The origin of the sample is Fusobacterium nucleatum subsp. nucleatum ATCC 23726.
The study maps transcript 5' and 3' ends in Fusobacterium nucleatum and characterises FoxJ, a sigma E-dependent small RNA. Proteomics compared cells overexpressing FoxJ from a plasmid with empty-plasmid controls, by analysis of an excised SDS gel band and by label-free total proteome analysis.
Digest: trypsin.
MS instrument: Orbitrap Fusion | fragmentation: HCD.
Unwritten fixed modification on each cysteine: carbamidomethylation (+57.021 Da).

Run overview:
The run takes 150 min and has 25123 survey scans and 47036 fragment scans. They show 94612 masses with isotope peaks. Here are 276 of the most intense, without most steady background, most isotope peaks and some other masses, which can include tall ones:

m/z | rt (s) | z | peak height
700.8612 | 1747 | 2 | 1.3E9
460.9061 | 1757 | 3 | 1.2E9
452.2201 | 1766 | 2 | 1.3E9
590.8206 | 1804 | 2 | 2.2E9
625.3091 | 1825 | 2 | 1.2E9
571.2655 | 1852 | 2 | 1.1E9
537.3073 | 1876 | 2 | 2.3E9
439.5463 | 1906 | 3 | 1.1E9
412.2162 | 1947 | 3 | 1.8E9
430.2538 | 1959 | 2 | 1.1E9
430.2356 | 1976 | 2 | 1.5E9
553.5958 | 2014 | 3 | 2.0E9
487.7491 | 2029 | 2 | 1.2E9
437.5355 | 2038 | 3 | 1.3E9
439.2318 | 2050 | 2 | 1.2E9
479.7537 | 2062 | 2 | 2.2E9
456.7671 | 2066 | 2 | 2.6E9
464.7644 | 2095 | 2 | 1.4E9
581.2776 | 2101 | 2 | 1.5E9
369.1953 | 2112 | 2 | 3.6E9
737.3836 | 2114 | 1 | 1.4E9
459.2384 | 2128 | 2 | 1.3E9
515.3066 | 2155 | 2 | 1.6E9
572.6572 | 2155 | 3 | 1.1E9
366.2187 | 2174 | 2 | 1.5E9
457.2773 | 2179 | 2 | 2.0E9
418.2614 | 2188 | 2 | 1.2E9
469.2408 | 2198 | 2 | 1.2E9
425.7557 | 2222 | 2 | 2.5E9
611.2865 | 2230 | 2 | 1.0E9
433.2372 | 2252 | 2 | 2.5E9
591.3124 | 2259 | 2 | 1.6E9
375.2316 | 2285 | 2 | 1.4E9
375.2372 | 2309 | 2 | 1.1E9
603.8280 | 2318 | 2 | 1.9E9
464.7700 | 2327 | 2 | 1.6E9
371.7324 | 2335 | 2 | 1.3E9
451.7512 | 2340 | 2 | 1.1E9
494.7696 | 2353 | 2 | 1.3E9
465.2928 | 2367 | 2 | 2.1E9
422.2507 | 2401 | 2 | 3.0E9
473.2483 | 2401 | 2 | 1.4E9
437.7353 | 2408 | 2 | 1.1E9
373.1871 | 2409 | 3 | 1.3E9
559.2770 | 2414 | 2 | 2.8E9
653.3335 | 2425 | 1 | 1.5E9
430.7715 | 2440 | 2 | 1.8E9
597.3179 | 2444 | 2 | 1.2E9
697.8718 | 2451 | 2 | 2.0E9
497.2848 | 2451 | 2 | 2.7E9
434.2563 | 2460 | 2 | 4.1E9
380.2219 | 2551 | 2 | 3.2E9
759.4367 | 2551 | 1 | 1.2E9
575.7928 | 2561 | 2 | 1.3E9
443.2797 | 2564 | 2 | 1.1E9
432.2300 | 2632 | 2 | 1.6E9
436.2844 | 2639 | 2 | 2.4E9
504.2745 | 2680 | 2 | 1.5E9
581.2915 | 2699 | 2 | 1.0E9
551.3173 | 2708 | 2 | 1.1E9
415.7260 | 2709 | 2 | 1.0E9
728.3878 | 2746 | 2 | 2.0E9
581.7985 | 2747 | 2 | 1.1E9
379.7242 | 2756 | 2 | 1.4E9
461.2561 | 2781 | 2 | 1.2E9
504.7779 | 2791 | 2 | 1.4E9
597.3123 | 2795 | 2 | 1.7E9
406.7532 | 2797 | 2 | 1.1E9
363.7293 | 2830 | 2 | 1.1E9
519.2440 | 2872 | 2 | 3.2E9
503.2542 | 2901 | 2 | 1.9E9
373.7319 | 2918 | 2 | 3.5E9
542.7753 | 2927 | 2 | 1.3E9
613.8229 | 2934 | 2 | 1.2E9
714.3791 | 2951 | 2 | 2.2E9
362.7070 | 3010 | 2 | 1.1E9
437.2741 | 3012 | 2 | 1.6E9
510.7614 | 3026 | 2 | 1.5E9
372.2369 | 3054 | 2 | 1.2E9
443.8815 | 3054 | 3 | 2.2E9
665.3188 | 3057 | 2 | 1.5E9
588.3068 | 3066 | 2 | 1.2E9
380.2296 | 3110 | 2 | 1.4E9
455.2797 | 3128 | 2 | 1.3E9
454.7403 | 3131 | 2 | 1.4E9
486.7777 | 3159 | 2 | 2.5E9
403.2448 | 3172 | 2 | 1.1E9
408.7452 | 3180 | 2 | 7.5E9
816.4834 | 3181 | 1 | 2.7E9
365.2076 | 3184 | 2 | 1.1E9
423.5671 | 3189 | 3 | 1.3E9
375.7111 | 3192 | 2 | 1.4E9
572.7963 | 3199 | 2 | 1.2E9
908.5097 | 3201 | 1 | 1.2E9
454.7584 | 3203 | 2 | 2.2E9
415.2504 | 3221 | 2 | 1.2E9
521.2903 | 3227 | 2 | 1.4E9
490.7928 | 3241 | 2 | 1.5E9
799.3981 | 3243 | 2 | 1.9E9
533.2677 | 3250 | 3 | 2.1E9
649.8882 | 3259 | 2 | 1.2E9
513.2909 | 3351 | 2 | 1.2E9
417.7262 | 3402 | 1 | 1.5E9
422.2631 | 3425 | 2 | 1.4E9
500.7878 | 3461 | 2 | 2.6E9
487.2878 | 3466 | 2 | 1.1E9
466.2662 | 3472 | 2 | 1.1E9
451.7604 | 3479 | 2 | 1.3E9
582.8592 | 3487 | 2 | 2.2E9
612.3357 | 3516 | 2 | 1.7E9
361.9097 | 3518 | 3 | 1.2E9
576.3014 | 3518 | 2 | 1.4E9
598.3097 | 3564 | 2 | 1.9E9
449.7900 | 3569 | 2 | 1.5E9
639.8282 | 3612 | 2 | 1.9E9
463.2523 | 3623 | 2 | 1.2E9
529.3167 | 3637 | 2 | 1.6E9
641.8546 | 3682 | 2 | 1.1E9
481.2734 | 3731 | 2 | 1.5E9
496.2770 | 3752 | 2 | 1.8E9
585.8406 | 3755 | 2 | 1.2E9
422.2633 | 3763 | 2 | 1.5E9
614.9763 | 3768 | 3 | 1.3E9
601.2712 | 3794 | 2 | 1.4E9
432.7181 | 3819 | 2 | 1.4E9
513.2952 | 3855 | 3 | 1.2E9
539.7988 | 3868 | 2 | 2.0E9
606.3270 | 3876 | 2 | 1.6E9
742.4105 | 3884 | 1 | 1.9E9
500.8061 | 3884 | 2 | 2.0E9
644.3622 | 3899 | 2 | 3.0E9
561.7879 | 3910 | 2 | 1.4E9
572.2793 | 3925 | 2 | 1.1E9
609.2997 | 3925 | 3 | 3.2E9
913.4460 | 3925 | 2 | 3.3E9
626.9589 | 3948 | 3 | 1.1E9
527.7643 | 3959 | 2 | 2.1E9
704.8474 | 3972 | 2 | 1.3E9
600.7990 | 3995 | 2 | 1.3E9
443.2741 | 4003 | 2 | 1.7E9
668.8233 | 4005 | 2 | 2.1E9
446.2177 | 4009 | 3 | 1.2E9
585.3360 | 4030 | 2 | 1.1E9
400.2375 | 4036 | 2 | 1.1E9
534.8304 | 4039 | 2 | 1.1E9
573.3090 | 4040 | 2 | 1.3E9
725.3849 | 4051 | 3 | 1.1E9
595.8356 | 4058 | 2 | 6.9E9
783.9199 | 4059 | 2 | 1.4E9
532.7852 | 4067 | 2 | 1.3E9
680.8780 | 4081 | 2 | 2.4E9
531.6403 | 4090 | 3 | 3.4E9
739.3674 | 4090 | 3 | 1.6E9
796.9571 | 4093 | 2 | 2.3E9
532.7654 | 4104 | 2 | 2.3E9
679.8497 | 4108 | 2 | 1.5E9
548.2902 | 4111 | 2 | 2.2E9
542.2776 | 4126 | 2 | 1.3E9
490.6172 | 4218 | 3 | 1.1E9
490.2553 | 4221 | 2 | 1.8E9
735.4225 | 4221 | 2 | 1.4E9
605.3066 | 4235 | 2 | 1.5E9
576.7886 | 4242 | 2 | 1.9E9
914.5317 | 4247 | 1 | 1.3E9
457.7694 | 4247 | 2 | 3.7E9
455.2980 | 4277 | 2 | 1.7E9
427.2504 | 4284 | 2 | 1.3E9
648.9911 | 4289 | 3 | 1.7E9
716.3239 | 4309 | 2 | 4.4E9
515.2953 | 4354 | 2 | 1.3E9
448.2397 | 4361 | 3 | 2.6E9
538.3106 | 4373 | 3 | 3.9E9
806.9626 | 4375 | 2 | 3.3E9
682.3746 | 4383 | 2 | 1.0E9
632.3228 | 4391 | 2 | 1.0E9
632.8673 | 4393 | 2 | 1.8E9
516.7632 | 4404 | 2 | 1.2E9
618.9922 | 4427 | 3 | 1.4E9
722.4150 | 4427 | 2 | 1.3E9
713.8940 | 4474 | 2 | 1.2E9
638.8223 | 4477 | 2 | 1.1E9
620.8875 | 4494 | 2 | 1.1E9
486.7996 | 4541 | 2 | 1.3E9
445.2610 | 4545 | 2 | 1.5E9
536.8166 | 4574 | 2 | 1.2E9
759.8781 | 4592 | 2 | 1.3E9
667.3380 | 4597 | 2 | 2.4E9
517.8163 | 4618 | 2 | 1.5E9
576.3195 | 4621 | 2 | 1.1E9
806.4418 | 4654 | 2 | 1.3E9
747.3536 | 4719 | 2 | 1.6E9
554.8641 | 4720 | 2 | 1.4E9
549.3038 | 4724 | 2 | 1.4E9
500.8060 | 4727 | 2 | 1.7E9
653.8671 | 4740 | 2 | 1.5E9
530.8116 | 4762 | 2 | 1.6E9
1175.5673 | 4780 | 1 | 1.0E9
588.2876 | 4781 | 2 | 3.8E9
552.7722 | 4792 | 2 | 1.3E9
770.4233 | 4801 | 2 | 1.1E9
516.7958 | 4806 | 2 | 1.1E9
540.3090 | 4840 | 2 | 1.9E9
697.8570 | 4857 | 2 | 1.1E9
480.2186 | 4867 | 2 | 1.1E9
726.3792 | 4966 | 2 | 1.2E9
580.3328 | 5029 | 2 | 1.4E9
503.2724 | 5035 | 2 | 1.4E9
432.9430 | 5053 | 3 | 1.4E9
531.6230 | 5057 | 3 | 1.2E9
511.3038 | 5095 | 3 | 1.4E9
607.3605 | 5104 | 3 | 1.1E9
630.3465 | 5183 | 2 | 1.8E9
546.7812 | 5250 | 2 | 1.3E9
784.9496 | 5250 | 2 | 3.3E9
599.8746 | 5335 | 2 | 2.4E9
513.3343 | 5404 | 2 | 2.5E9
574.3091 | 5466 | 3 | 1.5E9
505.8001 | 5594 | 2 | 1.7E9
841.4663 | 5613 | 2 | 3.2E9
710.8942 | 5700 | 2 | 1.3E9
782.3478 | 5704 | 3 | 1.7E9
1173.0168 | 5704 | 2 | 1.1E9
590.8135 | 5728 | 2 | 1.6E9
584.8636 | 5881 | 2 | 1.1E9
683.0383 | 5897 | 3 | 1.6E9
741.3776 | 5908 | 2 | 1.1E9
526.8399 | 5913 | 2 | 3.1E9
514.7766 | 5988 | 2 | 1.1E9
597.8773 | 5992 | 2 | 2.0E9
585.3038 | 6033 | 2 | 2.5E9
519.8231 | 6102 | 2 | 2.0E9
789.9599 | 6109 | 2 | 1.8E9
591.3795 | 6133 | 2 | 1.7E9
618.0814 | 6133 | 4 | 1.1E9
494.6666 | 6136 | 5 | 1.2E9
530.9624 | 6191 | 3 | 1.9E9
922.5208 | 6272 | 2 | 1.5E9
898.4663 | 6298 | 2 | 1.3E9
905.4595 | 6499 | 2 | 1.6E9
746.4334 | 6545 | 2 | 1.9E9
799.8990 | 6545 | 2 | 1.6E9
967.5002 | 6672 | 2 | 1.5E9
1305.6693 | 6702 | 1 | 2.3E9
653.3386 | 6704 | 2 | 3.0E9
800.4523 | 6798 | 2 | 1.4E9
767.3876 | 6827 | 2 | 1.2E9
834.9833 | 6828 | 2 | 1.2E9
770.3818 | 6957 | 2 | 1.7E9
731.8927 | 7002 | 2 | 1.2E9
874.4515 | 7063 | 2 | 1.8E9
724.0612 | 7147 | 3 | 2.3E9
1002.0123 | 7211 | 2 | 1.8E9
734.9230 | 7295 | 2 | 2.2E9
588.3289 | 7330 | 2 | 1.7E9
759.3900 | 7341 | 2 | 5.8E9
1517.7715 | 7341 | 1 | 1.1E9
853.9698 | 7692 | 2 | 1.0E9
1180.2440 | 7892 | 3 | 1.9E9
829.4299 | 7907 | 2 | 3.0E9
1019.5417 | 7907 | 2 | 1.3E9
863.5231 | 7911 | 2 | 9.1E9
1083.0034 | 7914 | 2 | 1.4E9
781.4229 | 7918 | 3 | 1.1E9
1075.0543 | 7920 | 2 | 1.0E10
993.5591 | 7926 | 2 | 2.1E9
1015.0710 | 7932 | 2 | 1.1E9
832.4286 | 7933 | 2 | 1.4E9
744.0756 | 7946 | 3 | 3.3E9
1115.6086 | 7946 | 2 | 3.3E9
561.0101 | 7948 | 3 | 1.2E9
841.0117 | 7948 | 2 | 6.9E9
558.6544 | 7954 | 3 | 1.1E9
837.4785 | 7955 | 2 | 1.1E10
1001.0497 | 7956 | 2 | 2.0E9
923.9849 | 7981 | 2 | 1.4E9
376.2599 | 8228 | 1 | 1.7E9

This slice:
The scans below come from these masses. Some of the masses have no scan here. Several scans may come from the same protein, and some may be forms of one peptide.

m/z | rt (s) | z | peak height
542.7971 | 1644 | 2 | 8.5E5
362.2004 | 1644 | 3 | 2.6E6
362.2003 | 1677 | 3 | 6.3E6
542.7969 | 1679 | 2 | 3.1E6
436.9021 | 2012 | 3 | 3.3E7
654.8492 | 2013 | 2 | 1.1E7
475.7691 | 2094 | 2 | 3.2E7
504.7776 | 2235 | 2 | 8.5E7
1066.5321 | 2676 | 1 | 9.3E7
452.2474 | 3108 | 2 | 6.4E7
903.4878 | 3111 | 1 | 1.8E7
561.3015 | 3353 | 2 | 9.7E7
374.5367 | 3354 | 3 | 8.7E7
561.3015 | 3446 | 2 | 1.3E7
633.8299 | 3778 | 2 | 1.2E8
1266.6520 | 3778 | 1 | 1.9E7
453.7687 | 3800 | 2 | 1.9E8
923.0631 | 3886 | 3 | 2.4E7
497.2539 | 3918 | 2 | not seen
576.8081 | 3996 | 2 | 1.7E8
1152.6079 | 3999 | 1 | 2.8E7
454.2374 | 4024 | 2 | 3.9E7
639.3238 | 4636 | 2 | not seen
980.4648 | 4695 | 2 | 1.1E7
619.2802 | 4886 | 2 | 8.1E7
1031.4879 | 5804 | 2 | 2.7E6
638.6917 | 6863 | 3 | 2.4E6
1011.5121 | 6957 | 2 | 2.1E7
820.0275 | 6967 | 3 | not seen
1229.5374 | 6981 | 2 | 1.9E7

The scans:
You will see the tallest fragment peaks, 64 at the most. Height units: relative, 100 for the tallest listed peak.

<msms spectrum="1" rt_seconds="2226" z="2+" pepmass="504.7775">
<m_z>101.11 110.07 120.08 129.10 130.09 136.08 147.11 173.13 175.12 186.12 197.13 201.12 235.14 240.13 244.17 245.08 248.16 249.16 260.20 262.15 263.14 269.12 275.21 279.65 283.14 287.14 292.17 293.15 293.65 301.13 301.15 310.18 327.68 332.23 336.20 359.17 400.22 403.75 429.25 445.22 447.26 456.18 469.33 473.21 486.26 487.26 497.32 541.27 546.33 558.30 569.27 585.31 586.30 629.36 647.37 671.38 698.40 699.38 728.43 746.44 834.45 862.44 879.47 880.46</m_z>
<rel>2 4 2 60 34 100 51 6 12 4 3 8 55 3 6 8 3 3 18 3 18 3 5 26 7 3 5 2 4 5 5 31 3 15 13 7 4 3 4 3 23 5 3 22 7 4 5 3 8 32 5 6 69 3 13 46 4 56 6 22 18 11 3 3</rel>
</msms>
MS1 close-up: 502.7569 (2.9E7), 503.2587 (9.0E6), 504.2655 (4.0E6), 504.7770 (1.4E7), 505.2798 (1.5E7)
Rank 1: SDRNLIYK, 95%
Explained peaks: 101.11 (imm. K), 129.10 (y1-H2O), 130.09 (y1-NH3), 136.08 (imm. Y), 147.11 (y1), 292.17 (y2-H2O), 293.15 (y2-NH3), 293.65 (b5^2), 310.18 (y2), 359.17 (b3), 403.75 (y6^2), 445.22 (a4), 456.18 (b4-NH3), 473.21 (b4), 497.32 (internal RNLI), 558.30 (a5), 569.27 (b5-NH3), 586.30 (b5), 671.38 (a6), 699.38 (b6), 834.45 (a7), 862.44 (b7)

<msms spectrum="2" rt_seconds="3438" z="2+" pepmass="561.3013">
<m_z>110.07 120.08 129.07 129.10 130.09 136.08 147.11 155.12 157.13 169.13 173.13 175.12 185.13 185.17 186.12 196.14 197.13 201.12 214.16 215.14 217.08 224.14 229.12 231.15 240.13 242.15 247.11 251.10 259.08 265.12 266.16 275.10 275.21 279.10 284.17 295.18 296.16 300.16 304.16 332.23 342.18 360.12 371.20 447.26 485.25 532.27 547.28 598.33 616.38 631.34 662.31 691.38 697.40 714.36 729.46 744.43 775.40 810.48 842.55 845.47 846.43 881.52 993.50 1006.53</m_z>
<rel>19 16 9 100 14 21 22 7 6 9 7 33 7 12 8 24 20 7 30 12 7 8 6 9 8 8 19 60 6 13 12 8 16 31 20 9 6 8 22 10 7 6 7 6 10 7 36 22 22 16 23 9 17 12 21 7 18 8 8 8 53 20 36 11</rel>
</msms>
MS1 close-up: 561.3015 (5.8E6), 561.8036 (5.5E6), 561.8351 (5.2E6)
Rank 1: KFALDAVSDR, 99%
Explained peaks: 120.08 (imm. F), 175.12 (y1), 300.16 (internal ALD), 547.28 (y5), 662.31 (y6), 775.40 (y7), 846.43 (y8), 993.50 (y9)
Apparently also in the isolation window: QIALVLNSHK, 2+, precursor 561.84. Ions: 147.11 (y1), 242.15 (b2), 284.17 (y2), 371.20 (y3), 485.25 (y4), 598.33 (y5), 697.40 (y6), 810.48 (y7), 881.52 (y8)

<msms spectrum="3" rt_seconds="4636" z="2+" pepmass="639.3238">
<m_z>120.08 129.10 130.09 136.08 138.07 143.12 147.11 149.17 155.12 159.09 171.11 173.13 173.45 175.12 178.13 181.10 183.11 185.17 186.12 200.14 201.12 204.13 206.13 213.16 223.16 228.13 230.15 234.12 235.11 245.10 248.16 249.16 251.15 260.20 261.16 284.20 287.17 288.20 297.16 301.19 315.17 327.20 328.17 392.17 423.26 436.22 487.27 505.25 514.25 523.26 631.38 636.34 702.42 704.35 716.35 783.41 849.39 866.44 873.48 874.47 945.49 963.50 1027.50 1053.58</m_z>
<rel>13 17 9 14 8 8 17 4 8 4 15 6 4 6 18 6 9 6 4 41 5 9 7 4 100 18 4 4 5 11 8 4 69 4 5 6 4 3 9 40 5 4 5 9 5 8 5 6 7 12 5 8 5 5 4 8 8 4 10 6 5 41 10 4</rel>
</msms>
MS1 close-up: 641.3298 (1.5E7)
Rank 1: HLPM[+15.9949]FLSGMTK, 99%
Explained peaks: 120.08 (imm. F), 129.10 (y1-H2O), 130.09 (y1-NH3), 147.11 (y1), 223.16 (a2), 230.15 (y2-H2O), 248.16 (y2), 251.15 (b2), 392.17 (internal PM[+15.9949]F), 436.22 (y4), 505.25 (y5-H2O), 514.25 (y9^2), 523.26 (y5), 636.34 (y6), 783.41 (y7), 866.44 (y8-CH4SO), 963.50 (y9-CH4SO), 1027.50 (y9)

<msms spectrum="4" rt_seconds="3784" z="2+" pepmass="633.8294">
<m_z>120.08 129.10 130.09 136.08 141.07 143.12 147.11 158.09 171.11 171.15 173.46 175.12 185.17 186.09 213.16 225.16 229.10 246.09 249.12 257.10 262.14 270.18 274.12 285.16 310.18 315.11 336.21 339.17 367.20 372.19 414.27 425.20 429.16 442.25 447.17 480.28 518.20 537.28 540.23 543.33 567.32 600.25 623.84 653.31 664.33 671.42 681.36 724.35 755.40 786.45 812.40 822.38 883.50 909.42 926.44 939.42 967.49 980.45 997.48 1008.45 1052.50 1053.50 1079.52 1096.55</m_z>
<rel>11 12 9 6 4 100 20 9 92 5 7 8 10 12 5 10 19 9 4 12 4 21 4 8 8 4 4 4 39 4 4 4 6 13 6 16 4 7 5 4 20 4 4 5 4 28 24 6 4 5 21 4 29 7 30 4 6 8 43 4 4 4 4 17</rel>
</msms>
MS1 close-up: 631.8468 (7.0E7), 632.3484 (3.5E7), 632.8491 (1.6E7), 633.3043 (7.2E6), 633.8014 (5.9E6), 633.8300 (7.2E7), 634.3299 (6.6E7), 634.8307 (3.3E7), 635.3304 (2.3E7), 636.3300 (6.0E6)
Rank 1: AVVANMNSIGYK, 99%
Explained peaks: 129.10 (y1-H2O), 130.09 (y1-NH3), 136.08 (imm. Y), 143.12 (a2), 147.11 (y1), 158.09 (internal AN-CO), 171.11 (b2), 186.09 (internal AN), 246.09 (internal NM), 270.18 (b3), 285.16 (internal VAN), 310.18 (y2), 367.20 (y3), 372.19 (internal NSIG), 447.17 (internal NMNS), 480.28 (y4), 567.32 (y5), 664.33 (y6-NH3), 681.36 (y6), 812.40 (y7), 909.42 (y8-NH3), 926.44 (y8), 980.45 (y9-NH3), 997.48 (y9), 1079.52 (y10-NH3), 1096.55 (y10)

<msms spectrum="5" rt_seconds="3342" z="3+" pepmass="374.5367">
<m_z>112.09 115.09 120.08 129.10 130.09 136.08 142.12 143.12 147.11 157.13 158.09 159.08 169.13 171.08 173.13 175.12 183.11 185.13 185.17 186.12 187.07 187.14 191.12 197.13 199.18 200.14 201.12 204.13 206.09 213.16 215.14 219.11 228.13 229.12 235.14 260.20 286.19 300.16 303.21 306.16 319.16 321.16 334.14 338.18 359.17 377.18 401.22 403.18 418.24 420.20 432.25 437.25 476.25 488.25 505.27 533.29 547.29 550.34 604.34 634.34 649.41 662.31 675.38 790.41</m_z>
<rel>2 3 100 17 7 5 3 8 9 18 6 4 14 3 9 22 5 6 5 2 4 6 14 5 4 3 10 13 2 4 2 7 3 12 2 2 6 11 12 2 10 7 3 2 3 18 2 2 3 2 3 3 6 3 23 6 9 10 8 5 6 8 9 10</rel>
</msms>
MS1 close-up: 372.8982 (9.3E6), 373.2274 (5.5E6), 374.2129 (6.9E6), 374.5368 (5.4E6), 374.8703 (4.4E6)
Rank 1: FALDAVSDRK, 99%
Explained peaks: 112.09 (imm. R-NH3), 120.08 (imm. F), 129.10 (y1-H2O), 130.09 (y1-NH3), 147.11 (y1), 191.12 (a2), 219.11 (b2), 286.19 (y2-NH3), 300.16 (internal ALD), 303.21 (y2), 359.17 (internal SDR), 401.22 (y3-NH3), 418.24 (y3), 488.25 (b9^2), 505.27 (y4), 604.34 (y5), 675.38 (y6), 790.41 (y7)

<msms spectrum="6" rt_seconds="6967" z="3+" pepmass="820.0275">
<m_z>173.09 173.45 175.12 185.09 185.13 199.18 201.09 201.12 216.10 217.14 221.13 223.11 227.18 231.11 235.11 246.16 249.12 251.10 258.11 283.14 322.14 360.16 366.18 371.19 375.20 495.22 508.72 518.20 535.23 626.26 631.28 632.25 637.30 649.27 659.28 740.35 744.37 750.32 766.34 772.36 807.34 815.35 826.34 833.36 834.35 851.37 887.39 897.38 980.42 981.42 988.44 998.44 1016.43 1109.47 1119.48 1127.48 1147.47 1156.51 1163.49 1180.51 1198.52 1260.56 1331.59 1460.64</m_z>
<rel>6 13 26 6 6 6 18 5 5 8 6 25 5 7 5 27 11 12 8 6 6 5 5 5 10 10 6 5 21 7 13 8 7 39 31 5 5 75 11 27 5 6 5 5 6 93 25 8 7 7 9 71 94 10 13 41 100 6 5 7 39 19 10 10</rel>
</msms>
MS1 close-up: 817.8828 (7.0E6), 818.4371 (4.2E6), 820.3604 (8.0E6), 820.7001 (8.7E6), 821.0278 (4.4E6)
Rank 1: SYAAEHIDEMIAEFTTNCEAR, 50%; else SYAAEHLDEMIAEFTTNCEAR, 50%
These differ only by I and L, which have the same mass.
Explained peaks, assuming the first: 173.09 (internal AE-CO), 175.12 (y1), 185.13 (internal IA), 201.09 (internal AE), 216.10 (internal TN), 221.13 (internal FT-CO), 223.11 (a2), 231.11 (internal FT-H2O), 235.11 (internal YA), 246.16 (y2), 249.12 (internal FT), 251.10 (b2), 322.14 (b3), 366.18 (internal HID), 375.20 (y3), 495.22 (internal EHID), 508.72 (b9^2), 518.20 (y4-NH3), 535.23 (y4), 631.28 (a6), 632.25 (y5-NH3), 649.27 (y5), 659.28 (b6), 744.37 (a7), 750.32 (y6), 772.36 (b7), 833.36 (y7-H2O), 834.35 (y7-NH3), 851.37 (y7), 887.39 (b8), 980.42 (y8-H2O), 981.42 (y8-H2O iso1), 988.44 (a9), 998.44 (y8), 1016.43 (b9), 1109.47 (y9-H2O), 1119.48 (a10), 1127.48 (y9), 1147.47 (b10), 1180.51 (y10-H2O), 1198.52 (y10), 1260.56 (b11), 1331.59 (b12), 1460.64 (b13)

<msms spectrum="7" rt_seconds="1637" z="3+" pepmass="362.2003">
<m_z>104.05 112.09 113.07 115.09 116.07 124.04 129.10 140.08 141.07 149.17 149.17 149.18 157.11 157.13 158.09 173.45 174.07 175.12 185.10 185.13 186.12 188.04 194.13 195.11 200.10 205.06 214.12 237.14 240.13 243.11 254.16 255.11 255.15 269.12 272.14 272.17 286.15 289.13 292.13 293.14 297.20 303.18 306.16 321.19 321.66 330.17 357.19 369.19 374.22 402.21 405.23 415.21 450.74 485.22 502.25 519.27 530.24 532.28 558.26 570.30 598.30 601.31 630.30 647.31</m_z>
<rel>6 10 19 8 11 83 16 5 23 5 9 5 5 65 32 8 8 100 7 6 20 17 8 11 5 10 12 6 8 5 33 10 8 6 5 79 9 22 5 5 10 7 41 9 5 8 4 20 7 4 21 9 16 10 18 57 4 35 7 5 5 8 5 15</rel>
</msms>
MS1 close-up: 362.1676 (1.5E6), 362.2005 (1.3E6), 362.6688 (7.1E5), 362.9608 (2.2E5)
Rank 1: ALPRN[+0.9840]GTAQR, 99%
Explained peaks: 112.09 (imm. R-NH3), 157.11 (y1-H2O), 157.13 (a2), 158.09 (y1-NH3), 175.12 (y1), 185.13 (b2), 286.15 (y2-NH3), 303.18 (y2), 357.19 (y3-NH3), 369.19 (internal PRN[+0.9840]), 374.22 (y3), 402.21 (y7^2), 450.74 (y8^2), 532.28 (y5), 598.30 (internal PRN[+0.9840]GTA), 647.31 (y6)

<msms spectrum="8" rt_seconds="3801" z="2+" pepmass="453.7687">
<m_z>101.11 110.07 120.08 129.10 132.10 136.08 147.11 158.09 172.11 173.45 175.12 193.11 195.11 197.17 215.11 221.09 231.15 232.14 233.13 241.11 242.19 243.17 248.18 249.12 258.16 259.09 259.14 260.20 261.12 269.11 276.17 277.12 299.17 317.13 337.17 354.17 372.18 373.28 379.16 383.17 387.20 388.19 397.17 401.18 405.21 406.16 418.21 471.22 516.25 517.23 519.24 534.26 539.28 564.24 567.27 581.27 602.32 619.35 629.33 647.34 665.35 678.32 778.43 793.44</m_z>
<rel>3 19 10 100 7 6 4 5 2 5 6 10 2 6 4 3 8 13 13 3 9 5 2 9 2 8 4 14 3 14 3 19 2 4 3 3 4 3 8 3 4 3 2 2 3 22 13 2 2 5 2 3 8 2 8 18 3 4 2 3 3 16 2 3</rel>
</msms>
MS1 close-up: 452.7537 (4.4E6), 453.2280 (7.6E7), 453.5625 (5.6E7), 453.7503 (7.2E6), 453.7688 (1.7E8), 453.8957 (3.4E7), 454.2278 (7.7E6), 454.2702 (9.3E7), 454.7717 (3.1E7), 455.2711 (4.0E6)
Rank 1: unassigned
A peptide near this m/z would explain some peaks: HMQGLLPYGEGR, 3+, precursor 453.23. Ions: 175.12 (y1), 232.14 (y2), 269.11 (b2), 397.17 (b3), 418.21 (y4), 567.27 (b5), 581.27 (y5), 678.32 (y6)

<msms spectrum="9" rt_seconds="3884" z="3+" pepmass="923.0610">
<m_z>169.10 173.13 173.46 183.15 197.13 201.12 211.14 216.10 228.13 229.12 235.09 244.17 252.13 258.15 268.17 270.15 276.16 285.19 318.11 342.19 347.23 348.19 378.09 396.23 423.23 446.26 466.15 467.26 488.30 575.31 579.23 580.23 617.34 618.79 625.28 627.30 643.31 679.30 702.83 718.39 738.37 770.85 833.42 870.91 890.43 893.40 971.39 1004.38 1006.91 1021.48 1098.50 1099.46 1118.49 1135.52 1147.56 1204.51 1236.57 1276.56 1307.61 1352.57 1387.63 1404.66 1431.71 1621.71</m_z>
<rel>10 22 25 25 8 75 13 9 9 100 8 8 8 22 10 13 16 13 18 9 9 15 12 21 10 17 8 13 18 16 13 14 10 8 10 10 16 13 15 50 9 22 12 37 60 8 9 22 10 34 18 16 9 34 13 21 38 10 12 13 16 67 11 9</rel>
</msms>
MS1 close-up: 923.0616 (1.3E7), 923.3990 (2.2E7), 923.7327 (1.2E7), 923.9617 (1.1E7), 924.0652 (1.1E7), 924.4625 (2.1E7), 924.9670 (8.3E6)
Rank 1: VEMPLGQACCGCPATNMGDTENARK, 99%
Explained peaks: 169.10 (internal PA), 183.15 (internal PL-CO), 201.12 (a2), 211.14 (internal PL), 216.10 (internal TN), 229.12 (b2), 252.13 (internal PAT-H2O), 268.17 (internal PLG), 270.15 (internal PAT), 342.19 (internal MPL), 378.09 (internal CCG), 396.23 (internal PLGQ), 467.26 (internal PLGQA), 488.30 (y4), 617.34 (y5), 618.79 (y11^2), 627.30 (internal PLGQAC), 702.83 (y13^2), 718.39 (y6), 833.42 (y7), 890.43 (y8), 971.39 (y17^2), 1006.91 (y18^2), 1021.48 (y9), 1118.49 (y10-NH3), 1135.52 (y10), 1204.51 (y22^2), 1236.57 (y11), 1307.61 (y12), 1387.63 (y13-NH3), 1404.66 (y13), 1621.71 (y15)
Apparently also in the isolation window: STVQGNLTNDEINISNK, 2+, precursor 923.96. Ions: 348.19 (y3), 575.31 (y5), 1147.56 (y10), 1431.71 (y13)

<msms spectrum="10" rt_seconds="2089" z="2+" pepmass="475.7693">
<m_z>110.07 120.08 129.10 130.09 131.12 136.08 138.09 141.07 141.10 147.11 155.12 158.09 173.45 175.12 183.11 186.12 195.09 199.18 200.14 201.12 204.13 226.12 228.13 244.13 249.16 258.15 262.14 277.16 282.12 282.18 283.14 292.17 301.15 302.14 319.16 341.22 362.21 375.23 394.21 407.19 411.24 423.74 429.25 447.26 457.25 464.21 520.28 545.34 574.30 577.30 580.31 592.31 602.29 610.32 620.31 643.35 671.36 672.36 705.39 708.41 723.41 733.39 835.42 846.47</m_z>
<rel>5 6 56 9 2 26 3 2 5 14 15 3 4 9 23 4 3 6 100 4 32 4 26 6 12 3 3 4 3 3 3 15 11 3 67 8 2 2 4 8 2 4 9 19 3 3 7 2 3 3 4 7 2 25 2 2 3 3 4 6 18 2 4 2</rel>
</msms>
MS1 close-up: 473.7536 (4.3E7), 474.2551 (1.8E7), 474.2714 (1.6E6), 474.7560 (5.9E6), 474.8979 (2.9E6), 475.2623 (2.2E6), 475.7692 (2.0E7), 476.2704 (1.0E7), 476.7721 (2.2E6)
Rank 1: NLIYKN[+0.9840]GK, 99%
Explained peaks: 129.10 (y1-H2O), 130.09 (y1-NH3), 136.08 (imm. Y), 147.11 (y1), 186.12 (y2-H2O), 200.14 (a2), 204.13 (y2), 228.13 (b2), 244.13 (internal KN[+0.9840]), 249.16 (internal IY-CO), 277.16 (internal IY), 292.17 (internal YK), 301.15 (y3-H2O), 302.14 (y3-NH3), 319.16 (y3), 341.22 (b3), 362.21 (y6^2), 407.19 (internal YKN[+0.9840]), 429.25 (y4-H2O), 447.26 (y4), 464.21 (internal YKN[+0.9840]G), 520.28 (internal IYKN[+0.9840]), 610.32 (y5), 723.41 (y6)

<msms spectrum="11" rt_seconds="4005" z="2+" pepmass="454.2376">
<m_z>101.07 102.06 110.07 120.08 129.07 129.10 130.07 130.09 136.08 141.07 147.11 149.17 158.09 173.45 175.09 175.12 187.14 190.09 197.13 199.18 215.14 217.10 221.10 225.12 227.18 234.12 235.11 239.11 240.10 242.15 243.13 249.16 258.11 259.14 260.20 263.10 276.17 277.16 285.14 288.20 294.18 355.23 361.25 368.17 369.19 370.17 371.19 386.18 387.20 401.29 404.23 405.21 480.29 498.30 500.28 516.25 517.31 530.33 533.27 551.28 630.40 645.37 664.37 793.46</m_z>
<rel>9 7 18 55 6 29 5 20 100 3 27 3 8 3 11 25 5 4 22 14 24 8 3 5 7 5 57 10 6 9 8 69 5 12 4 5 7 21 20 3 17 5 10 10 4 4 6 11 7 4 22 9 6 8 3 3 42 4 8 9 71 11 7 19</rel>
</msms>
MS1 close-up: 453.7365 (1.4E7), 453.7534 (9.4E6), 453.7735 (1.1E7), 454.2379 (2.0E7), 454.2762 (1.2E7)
Rank 1: DFFHTIK, 99%
Explained peaks: 110.07 (imm. H), 120.08 (imm. F), 129.10 (y1-H2O), 130.09 (y1-NH3), 147.11 (y1), 235.11 (a2), 260.20 (y2), 263.10 (b2), 361.25 (y3), 368.17 (internal FHT-H2O), 386.18 (internal FHT), 480.29 (y4-H2O), 498.30 (y4)

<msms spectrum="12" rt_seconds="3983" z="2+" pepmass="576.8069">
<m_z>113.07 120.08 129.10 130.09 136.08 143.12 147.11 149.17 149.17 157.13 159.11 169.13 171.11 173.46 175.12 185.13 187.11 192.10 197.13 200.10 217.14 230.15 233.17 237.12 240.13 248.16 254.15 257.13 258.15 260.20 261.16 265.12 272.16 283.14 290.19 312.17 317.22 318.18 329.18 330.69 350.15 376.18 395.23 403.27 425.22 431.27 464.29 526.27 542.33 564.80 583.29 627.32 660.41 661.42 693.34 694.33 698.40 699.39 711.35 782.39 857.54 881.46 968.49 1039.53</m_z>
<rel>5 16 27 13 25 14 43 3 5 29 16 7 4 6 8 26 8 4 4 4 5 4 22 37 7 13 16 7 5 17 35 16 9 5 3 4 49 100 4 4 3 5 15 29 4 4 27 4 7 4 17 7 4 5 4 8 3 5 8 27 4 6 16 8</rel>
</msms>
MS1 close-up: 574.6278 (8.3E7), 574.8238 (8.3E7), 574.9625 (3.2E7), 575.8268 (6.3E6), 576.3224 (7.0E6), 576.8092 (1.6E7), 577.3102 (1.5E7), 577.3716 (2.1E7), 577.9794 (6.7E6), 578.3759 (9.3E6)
Rank 1: IASVAQGMFTK, 99%
Explained peaks: 120.08 (imm. F), 129.10 (y1-H2O), 130.09 (y1-NH3), 147.11 (y1), 157.13 (a2), 185.13 (b2), 230.15 (y2-H2O), 240.13 (internal ASV-H2O), 248.16 (y2), 254.15 (b3-H2O), 257.13 (internal AQG), 258.15 (internal ASV), 272.16 (b3), 283.14 (y5-H2O^2), 329.18 (internal ASVA), 395.23 (y3), 526.27 (y4), 583.29 (y5), 693.34 (y6-H2O), 694.33 (y6-NH3), 711.35 (y6), 782.39 (y7), 881.46 (y8), 968.49 (y9), 1039.53 (y10)

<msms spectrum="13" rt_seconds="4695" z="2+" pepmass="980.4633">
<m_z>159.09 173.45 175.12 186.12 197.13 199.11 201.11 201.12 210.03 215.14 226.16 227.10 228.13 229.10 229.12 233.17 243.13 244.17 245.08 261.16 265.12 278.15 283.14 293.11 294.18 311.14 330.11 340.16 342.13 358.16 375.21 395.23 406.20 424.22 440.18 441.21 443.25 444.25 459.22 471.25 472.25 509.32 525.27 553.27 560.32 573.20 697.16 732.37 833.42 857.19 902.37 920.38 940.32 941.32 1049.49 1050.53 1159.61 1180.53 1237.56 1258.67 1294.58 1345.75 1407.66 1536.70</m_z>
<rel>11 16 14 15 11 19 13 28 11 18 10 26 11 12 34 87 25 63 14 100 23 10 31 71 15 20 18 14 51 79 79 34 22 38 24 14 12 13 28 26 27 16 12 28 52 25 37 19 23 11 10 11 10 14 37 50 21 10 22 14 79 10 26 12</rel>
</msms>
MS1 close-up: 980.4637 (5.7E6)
Rank 1: LFYELGGMSETGDGKPMK, 99%
Explained peaks: 228.13 (internal LGG), 233.17 (a2), 261.16 (b2), 278.15 (y2), 375.21 (y3), 406.20 (internal YEL), 424.22 (b3), 440.18 (internal FYE), 525.27 (a4), 553.27 (b4), 560.32 (y5), 732.37 (y7), 833.42 (y8), 1049.49 (y10), 1180.53 (y11), 1237.56 (y12), 1294.58 (y13), 1407.66 (y14), 1536.70 (y15)

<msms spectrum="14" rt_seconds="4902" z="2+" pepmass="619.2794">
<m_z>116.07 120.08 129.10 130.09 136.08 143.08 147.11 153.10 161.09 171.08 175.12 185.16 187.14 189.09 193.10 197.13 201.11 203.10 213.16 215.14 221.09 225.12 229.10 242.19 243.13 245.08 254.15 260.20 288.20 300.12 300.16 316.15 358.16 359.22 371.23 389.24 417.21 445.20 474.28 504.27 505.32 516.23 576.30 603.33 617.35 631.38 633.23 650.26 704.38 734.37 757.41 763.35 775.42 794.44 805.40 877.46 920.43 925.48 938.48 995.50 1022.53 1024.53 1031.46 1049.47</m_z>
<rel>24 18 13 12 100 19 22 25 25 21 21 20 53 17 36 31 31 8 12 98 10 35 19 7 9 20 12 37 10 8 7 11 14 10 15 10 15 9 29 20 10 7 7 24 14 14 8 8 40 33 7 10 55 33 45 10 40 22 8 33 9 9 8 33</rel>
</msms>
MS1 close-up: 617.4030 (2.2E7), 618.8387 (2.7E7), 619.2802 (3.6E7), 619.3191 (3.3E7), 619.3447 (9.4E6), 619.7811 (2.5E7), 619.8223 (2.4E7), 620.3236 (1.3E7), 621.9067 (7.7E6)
Rank 1: STEDAMEWIR, 99%
Explained peaks: 161.09 (a2), 171.08 (b2-H2O), 175.12 (y1), 189.09 (b2), 288.20 (y2), 300.12 (b3-H2O), 474.28 (y3), 516.23 (y8-H2O^2), 603.33 (y4), 734.37 (y5), 805.40 (y6), 920.43 (y7), 1031.46 (y8-H2O), 1049.47 (y8)

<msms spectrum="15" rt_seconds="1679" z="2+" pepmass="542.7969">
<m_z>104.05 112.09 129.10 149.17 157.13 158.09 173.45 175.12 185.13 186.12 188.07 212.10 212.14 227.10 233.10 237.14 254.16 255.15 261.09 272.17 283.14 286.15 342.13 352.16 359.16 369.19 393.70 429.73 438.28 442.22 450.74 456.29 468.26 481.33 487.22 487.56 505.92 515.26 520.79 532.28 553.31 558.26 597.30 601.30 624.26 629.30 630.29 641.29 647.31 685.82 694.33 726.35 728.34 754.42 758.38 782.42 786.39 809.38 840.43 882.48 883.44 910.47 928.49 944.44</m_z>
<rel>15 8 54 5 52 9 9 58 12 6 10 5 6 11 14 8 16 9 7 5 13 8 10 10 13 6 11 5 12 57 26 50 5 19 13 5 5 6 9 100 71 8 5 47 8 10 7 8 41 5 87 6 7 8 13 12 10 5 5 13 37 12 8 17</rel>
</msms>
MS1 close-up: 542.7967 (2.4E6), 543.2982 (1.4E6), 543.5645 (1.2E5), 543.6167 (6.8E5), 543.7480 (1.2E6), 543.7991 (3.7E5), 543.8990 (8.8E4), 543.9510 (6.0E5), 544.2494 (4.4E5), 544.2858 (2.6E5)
The same neutral mass as scan 7, at another charge. The peaks in common include that scan's b2, y1, y5, y6 and y8^2.
Rank 1: ALPRN[+0.9840]GTAQR, 99%
Explained peaks: 112.09 (imm. R-NH3), 157.13 (a2), 158.09 (y1-NH3), 175.12 (y1), 185.13 (b2), 254.16 (internal PR), 286.15 (y2-NH3), 369.19 (internal PRN[+0.9840]), 393.70 (y7-NH3^2), 438.28 (b4), 442.22 (y8-NH3^2), 450.74 (y8^2), 515.26 (y5-NH3), 532.28 (y5), 553.31 (b5), 629.30 (y6-H2O), 630.29 (y6-NH3), 647.31 (y6), 754.42 (a8), 782.42 (b8), 786.39 (y7-NH3), 882.48 (a9), 883.44 (y8-NH3), 910.47 (b9)

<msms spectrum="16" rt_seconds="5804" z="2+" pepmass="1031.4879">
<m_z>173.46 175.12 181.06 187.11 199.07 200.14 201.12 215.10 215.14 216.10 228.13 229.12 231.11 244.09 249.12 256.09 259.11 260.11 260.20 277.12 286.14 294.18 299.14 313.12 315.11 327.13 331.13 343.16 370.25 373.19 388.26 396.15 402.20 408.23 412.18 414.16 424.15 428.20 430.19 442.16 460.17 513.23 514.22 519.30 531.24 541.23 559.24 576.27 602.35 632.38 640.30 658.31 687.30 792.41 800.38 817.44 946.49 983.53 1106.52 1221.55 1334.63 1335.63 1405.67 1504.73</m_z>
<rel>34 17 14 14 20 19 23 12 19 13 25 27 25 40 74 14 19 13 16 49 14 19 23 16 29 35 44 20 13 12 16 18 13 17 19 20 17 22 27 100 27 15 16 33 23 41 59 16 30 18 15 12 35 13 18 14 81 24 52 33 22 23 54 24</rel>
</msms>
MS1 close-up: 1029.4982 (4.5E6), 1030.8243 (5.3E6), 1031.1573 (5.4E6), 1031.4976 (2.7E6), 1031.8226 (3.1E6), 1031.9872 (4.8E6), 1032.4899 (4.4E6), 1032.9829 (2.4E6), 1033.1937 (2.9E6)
Rank 1: ESGANVVALDCPGCLMQIK, 99%
Explained peaks: 199.07 (b2-H2O), 216.10 (internal SGA), 256.09 (b3-H2O), 260.20 (y2), 315.11 (internal CPG), 327.13 (b4-H2O), 370.25 (y3-H2O), 373.19 (internal LMQ), 388.26 (y3), 428.20 (internal PGCL), 442.16 (b5-NH3), 519.30 (y4), 541.23 (b6-NH3), 559.24 (internal PGCLM), 632.38 (y5), 640.30 (b7-NH3), 687.30 (internal PGCLMQ), 792.41 (y6), 946.49 (y8), 1106.52 (y9), 1221.55 (y10), 1334.63 (y11), 1335.63 (y11 iso1), 1405.67 (y12), 1504.73 (y13)

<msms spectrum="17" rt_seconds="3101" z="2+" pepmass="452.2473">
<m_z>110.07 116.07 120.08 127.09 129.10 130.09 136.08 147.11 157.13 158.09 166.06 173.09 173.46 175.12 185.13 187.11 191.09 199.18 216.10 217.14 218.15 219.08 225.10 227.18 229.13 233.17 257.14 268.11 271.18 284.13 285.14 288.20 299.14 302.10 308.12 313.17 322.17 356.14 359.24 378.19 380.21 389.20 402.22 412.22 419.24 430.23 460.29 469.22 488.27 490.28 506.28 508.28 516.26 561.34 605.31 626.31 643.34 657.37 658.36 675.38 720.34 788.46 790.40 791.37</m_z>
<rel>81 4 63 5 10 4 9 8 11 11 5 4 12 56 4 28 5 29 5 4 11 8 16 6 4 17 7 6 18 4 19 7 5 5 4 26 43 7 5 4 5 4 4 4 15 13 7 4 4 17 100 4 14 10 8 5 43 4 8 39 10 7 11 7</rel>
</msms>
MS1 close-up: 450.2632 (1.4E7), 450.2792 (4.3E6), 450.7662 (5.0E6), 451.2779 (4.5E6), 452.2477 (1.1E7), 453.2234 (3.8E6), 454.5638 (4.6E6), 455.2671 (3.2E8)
Rank 1: LFHSMLR, 99%
Explained peaks: 110.07 (imm. H), 120.08 (imm. F), 158.09 (y1-NH3), 175.12 (y1), 191.09 (internal SM-CO), 219.08 (internal SM), 225.10 (internal HS), 233.17 (a2), 257.14 (internal FH-CO), 271.18 (y2-NH3), 285.14 (internal FH), 288.20 (y2), 313.17 (y5-H2O^2), 322.17 (y5^2), 356.14 (internal HSM), 380.21 (b3-H2O), 402.22 (y3-NH3), 419.24 (y3), 469.22 (internal HSML), 488.27 (y4-H2O), 506.28 (y4), 626.31 (y5-NH3), 643.34 (y5), 790.40 (y6)
Apparently also in the isolation window: LLNTTLAR, 2+, precursor 451.28. Ions: 227.18 (b2), 359.24 (y3), 460.29 (y4), 561.34 (y5), 675.38 (y6), 788.46 (y7)

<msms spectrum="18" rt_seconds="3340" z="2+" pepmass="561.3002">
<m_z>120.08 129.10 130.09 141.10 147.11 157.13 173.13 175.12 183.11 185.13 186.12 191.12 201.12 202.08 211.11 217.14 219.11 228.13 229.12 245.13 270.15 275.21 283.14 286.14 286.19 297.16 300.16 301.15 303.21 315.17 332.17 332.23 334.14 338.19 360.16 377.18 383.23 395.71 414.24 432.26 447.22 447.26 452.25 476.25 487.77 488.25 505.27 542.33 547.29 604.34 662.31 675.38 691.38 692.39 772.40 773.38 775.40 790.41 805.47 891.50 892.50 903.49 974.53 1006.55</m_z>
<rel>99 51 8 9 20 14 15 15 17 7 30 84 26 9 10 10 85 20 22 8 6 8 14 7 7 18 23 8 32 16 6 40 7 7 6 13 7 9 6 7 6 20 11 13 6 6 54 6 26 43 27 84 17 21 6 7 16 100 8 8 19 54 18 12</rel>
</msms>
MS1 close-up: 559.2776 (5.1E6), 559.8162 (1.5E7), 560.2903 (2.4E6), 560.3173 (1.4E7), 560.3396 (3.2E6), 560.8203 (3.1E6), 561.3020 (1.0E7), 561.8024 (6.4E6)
Same neutral mass as scan 5, in a different charge state and at about the same time. The peaks in common include that scan's b2, b9^2, y1, y2, y4, y5, y6 and y7.
Rank 1: FALDAVSDRK, 99%
Explained peaks: 120.08 (imm. F), 129.10 (y1-H2O), 130.09 (y1-NH3), 147.11 (y1), 157.13 (internal AL-CO), 185.13 (internal AL), 191.12 (a2), 201.12 (internal LD-CO), 219.11 (b2), 229.12 (internal LD), 286.14 (internal DAV), 286.19 (y2-NH3), 300.16 (internal ALD), 303.21 (y2), 338.19 (y6^2), 395.71 (y7^2), 447.22 (b4), 452.25 (y8^2), 487.77 (y9^2), 488.25 (b9^2), 505.27 (y4), 604.34 (y5), 675.38 (y6), 772.40 (y7-H2O), 773.38 (y7-NH3), 790.41 (y7), 903.49 (y8), 974.53 (y9)

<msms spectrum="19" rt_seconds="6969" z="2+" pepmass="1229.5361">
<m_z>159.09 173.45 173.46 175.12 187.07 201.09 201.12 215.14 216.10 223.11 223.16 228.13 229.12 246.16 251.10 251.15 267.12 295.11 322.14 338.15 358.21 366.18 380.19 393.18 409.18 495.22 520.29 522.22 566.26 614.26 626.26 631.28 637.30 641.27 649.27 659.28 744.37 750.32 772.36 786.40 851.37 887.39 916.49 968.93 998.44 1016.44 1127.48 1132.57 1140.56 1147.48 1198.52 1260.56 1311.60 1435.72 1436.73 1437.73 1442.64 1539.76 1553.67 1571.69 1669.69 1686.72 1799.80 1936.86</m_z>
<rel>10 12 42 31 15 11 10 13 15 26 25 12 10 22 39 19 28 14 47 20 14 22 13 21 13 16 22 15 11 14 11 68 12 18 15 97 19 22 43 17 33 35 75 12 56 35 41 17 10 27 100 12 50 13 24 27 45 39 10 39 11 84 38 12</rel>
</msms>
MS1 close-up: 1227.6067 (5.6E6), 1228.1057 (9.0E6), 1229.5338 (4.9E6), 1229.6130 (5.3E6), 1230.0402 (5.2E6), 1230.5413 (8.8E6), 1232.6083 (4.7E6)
Rank 1: SYAAEHIDEMIAEFTTNCEAR, 50%; else SYAAEHLDEMIAEFTTNCEAR, 50%
These differ only by I and L, which have the same mass.
Explained peaks, assuming the first: 175.12 (y1), 201.09 (internal AE), 201.12 (internal ID-CO), 216.10 (internal TN), 223.11 (a2), 223.16 (internal HI-CO), 229.12 (internal ID), 246.16 (y2), 251.10 (b2), 251.15 (internal HI), 322.14 (b3), 338.15 (internal AEH), 366.18 (internal HID), 380.19 (internal EHI), 393.18 (b4), 409.18 (internal AAEH), 495.22 (internal EHID), 522.22 (b5), 631.28 (a6), 641.27 (b6-H2O), 649.27 (y5), 659.28 (b6), 744.37 (a7), 750.32 (y6), 772.36 (b7), 851.37 (y7), 887.39 (b8), 968.93 (y16^2), 998.44 (y8), 1016.44 (b9), 1127.48 (y9), 1147.48 (b10), 1198.52 (y10), 1260.56 (b11), 1311.60 (y11), 1442.64 (y12), 1553.67 (y13-H2O), 1571.69 (y13), 1669.69 (y14-NH3), 1686.72 (y14), 1799.80 (y15), 1936.86 (y16)

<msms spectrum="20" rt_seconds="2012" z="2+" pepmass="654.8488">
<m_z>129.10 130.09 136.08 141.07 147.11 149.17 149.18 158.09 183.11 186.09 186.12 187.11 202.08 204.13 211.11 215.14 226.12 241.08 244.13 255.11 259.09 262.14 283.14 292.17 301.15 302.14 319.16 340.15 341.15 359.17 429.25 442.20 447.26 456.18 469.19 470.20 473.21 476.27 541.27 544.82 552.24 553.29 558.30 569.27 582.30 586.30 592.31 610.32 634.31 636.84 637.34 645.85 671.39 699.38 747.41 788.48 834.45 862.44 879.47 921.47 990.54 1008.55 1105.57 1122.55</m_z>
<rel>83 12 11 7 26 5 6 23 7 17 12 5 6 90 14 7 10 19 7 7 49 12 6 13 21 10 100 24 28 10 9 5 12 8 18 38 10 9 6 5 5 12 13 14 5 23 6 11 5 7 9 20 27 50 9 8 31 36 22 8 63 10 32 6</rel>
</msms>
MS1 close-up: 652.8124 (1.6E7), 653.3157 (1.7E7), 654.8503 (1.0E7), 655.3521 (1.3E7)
Compared with scan 10, the neutral mass is about 358.16 Da heavier. Recurring here: that scan's y1, y2, y3, y4 and y5. Moved by the same mass: scan 10's b2 to 586.30 (b5 here), b3 to 699.38 (b6 here).
Rank 1: SDRNLIYKN[+0.9840]GK, 99%
Explained peaks: 129.10 (y1-H2O), 130.09 (y1-NH3), 136.08 (imm. Y), 147.11 (y1), 186.12 (y2-H2O), 187.11 (y2-NH3), 204.13 (y2), 244.13 (internal KN[+0.9840]), 292.17 (internal YK), 301.15 (y3-H2O), 302.14 (y3-NH3), 319.16 (y3), 341.15 (b3-H2O), 359.17 (b3), 429.25 (y4-H2O), 447.26 (y4), 456.18 (b4-NH3), 473.21 (b4), 553.29 (b9^2), 558.30 (a5), 569.27 (b5-NH3), 586.30 (b5), 610.32 (y5), 645.85 (p-H2O^2), 671.39 (a6), 699.38 (b6), 834.45 (a7), 862.44 (b7), 990.54 (b8), 1105.57 (b9)

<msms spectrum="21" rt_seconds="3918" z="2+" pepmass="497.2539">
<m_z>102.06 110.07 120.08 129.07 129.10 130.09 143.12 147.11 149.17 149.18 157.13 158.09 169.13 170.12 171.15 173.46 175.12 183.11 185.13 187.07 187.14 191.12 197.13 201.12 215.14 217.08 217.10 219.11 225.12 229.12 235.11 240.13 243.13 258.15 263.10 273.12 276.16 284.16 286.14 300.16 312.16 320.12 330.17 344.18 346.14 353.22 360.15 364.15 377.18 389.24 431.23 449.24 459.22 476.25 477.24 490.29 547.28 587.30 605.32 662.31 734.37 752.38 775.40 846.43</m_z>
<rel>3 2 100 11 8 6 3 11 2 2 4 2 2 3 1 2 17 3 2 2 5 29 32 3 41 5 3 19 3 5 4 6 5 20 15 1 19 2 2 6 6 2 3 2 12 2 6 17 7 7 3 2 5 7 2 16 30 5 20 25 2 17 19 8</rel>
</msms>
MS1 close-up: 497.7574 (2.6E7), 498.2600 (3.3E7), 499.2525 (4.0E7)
Relative to scan 18, this peptide measures about 128.09 Da lighter. Shared peaks include scan 18's b2. Moved by the same mass: that scan's y2 to 175.12 (y1 here), y4 to 377.18 (y3 here), y5 to 476.25 (y4 here), y6 to 547.28 (y5 here), y7 to 662.31 (y6 here).
Rank 1: FALDAVSDR, 99%
Explained peaks: 120.08 (imm. F), 157.13 (internal AL-CO), 158.09 (y1-NH3), 175.12 (y1), 185.13 (internal AL), 187.07 (internal DA), 191.12 (a2), 201.12 (internal LD-CO), 219.11 (b2), 229.12 (internal LD), 240.13 (internal AVS-H2O), 258.15 (internal AVS), 273.12 (y2-NH3), 286.14 (internal DAV), 300.16 (internal ALD), 360.15 (y3-NH3), 377.18 (y3), 459.22 (y4-NH3), 476.25 (y4), 547.28 (y5), 662.31 (y6), 775.40 (y7), 846.43 (y8)
Apparently also in the isolation window: EIFDTIEK, 2+, precursor 497.76. Ions: 147.11 (y1), 243.13 (b2), 276.16 (y2), 389.24 (y3), 490.29 (y4), 605.32 (y5), 752.38 (y6)

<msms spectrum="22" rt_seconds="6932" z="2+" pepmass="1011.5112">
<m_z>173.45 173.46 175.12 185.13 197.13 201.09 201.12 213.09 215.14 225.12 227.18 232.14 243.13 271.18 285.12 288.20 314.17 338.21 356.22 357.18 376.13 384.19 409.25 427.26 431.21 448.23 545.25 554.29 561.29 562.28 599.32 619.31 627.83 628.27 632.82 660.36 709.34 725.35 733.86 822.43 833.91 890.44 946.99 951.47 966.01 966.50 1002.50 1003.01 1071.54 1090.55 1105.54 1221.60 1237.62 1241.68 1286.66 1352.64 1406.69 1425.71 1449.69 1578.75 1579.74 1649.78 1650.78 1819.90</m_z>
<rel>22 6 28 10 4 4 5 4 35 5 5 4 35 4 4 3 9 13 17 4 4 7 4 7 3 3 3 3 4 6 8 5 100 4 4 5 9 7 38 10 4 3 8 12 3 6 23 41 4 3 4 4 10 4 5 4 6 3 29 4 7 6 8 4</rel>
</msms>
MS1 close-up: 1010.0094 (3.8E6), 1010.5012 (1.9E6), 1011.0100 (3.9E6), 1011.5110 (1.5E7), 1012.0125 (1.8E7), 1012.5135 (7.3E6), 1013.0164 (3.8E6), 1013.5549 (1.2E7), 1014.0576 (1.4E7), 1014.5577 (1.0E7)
Rank 1: EILAEPDFREIFNCIR, 99%
Explained peaks: 175.12 (y1), 185.13 (internal LA), 201.09 (internal AE), 213.09 (internal PD), 215.14 (a2), 225.12 (b2-H2O), 227.18 (internal IL), 243.13 (b2), 271.18 (y2-NH3), 288.20 (y2), 314.17 (internal LAE), 338.21 (b3-H2O), 356.22 (b3), 409.25 (b4-H2O), 427.26 (b4), 431.21 (y3-NH3), 448.23 (y3), 545.25 (y4-NH3), 554.29 (y8^2), 562.28 (y4), 619.31 (y9-NH3^2), 627.83 (y9^2), 709.34 (y5), 725.35 (y11-NH3^2), 733.86 (y11^2), 822.43 (y6), 833.91 (y13^2), 890.44 (y14^2), 946.99 (y15^2), 951.47 (y7), 1002.50 (p-H2O^2), 1003.01 (p-NH3^2), 1071.54 (b9), 1090.55 (y8-NH3), 1237.62 (y9-NH3), 1352.64 (y10-NH3), 1449.69 (y11-NH3), 1578.75 (y12-NH3), 1649.78 (y13-NH3), 1650.78 (y13-NH3 iso1)

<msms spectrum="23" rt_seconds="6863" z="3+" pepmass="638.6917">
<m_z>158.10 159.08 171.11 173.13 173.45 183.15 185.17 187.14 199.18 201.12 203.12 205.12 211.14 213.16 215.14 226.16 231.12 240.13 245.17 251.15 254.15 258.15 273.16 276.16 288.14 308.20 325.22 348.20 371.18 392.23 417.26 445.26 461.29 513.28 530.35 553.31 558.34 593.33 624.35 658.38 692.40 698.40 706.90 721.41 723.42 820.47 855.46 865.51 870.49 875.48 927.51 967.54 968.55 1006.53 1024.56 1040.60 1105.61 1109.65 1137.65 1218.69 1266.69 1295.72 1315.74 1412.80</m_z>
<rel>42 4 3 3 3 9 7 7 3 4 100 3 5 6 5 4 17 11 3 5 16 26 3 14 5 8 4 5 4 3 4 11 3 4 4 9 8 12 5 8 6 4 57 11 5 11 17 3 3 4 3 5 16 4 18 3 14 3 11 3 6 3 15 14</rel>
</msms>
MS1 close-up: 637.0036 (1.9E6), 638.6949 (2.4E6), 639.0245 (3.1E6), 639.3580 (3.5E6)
Rank 1: MVGTLPPIHLYVFGIEK, 99%
Explained peaks: 159.08 (internal GT), 171.11 (internal GI), 183.15 (internal LP-CO), 187.14 (internal TL-CO), 203.12 (a2), 211.14 (internal LP), 215.14 (internal TL), 231.12 (b2), 251.15 (internal IH), 258.15 (y2-H2O), 276.16 (y2), 288.14 (b3), 308.20 (internal LPP), 348.20 (internal PIH), 371.18 (b4-H2O), 445.26 (internal PPIH), 461.29 (internal PIHL), 513.28 (internal HLYV), 553.31 (y9^2), 558.34 (internal PPIHL), 593.33 (y5), 624.35 (internal PIHLY), 658.38 (y11^2), 692.40 (y6), 706.90 (y12^2), 721.41 (internal PPIHLY), 723.42 (internal PIHLYV), 855.46 (y7), 875.48 (b16-H2O^2), 968.55 (y8), 1105.61 (y9), 1218.69 (y10), 1315.74 (y11), 1412.80 (y12)

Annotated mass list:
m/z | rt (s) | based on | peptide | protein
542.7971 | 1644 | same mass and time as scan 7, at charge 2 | ALPRN[+0.9840]GTAQR | Putative iron-sulfur cluster-binding protein (D5REL8)
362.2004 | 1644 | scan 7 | ALPRN[+0.9840]GTAQR | Putative iron-sulfur cluster-binding protein (D5REL8)
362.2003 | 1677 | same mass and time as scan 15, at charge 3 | ALPRN[+0.9840]GTAQR | Putative iron-sulfur cluster-binding protein (D5REL8)
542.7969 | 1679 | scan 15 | ALPRN[+0.9840]GTAQR | Putative iron-sulfur cluster-binding protein (D5REL8)
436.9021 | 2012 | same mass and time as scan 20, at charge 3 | SDRNLIYKN[+0.9840]GK | purN
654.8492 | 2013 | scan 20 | SDRNLIYKN[+0.9840]GK | purN
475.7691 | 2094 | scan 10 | NLIYKN[+0.9840]GK | purN
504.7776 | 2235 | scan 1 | SDRNLIYK | purN
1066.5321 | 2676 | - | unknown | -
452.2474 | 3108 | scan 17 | LFHSMLR | Putative iron-sulfur cluster-binding protein (D5REL8)
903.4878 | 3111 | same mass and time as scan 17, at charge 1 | LFHSMLR | Putative iron-sulfur cluster-binding protein (D5REL8)
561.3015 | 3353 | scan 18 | FALDAVSDRK | Putative iron-sulfur cluster-binding protein (D5REL8)
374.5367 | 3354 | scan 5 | FALDAVSDRK | Putative iron-sulfur cluster-binding protein (D5REL8)
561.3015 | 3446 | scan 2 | KFALDAVSDR | Putative iron-sulfur cluster-binding protein (D5REL8)
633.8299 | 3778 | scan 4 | AVVANMNSIGYK | Putative iron-sulfur cluster-binding protein (D5REL8)
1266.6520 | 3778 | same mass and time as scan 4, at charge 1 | AVVANMNSIGYK | Putative iron-sulfur cluster-binding protein (D5REL8)
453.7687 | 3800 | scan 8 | unknown | -
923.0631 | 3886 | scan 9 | VEMPLGQACCGCPATNMGDTENARK | Putative iron-sulfur cluster-binding protein (D5REL8)
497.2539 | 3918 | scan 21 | FALDAVSDR | Putative iron-sulfur cluster-binding protein (D5REL8)
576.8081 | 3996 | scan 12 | IASVAQGMFTK | Putative iron-sulfur cluster-binding protein (D5REL8)
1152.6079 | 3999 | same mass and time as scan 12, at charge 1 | IASVAQGMFTK | Putative iron-sulfur cluster-binding protein (D5REL8)
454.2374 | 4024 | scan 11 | DFFHTIK | Putative iron-sulfur cluster-binding protein (D5REL8)
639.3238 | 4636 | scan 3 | HLPM[+15.9949]FLSGMTK | Putative iron-sulfur cluster-binding protein (D5REL8)
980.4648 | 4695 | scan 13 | LFYELGGMSETGDGKPMK | Putative iron-sulfur cluster-binding protein (D5REL8)
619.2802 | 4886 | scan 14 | STEDAMEWIR | Putative iron-sulfur cluster-binding protein (D5REL8)
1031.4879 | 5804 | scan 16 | ESGANVVALDCPGCLMQIK | a variant or close relative of Putative iron-sulfur cluster-binding protein (D5REL8)
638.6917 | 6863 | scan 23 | MVGTLPPIHLYVFGIEK | Putative iron-sulfur cluster-binding protein (D5REL8)
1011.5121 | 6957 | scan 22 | EILAEPDFREIFNCIR | Putative iron-sulfur cluster-binding protein (D5REL8)
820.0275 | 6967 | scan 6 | SYAAEHIDEMIAEFTTNCEAR (I or L uncertain) | Putative iron-sulfur cluster-binding protein (D5REL8)
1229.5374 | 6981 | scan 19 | SYAAEHIDEMIAEFTTNCEAR (I or L uncertain) | Putative iron-sulfur cluster-binding protein (D5REL8)

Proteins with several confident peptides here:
- Scans 1, 10 and 20: 3 peptides of phosphoribosylglycinamide formyltransferase 1 (purN, D5RFG8). These scans cover residues 185-195 of its 220 residues.
- Scans 2, 3, 4, 5, 6, 7, 9, 11, 12, 13, 14, 15, 16, 17, 18, 19, 21, 22 and 23: 16 peptides of Putative iron-sulfur cluster-binding protein (HMPREF0397_1653, D5REL8) or of its close relatives.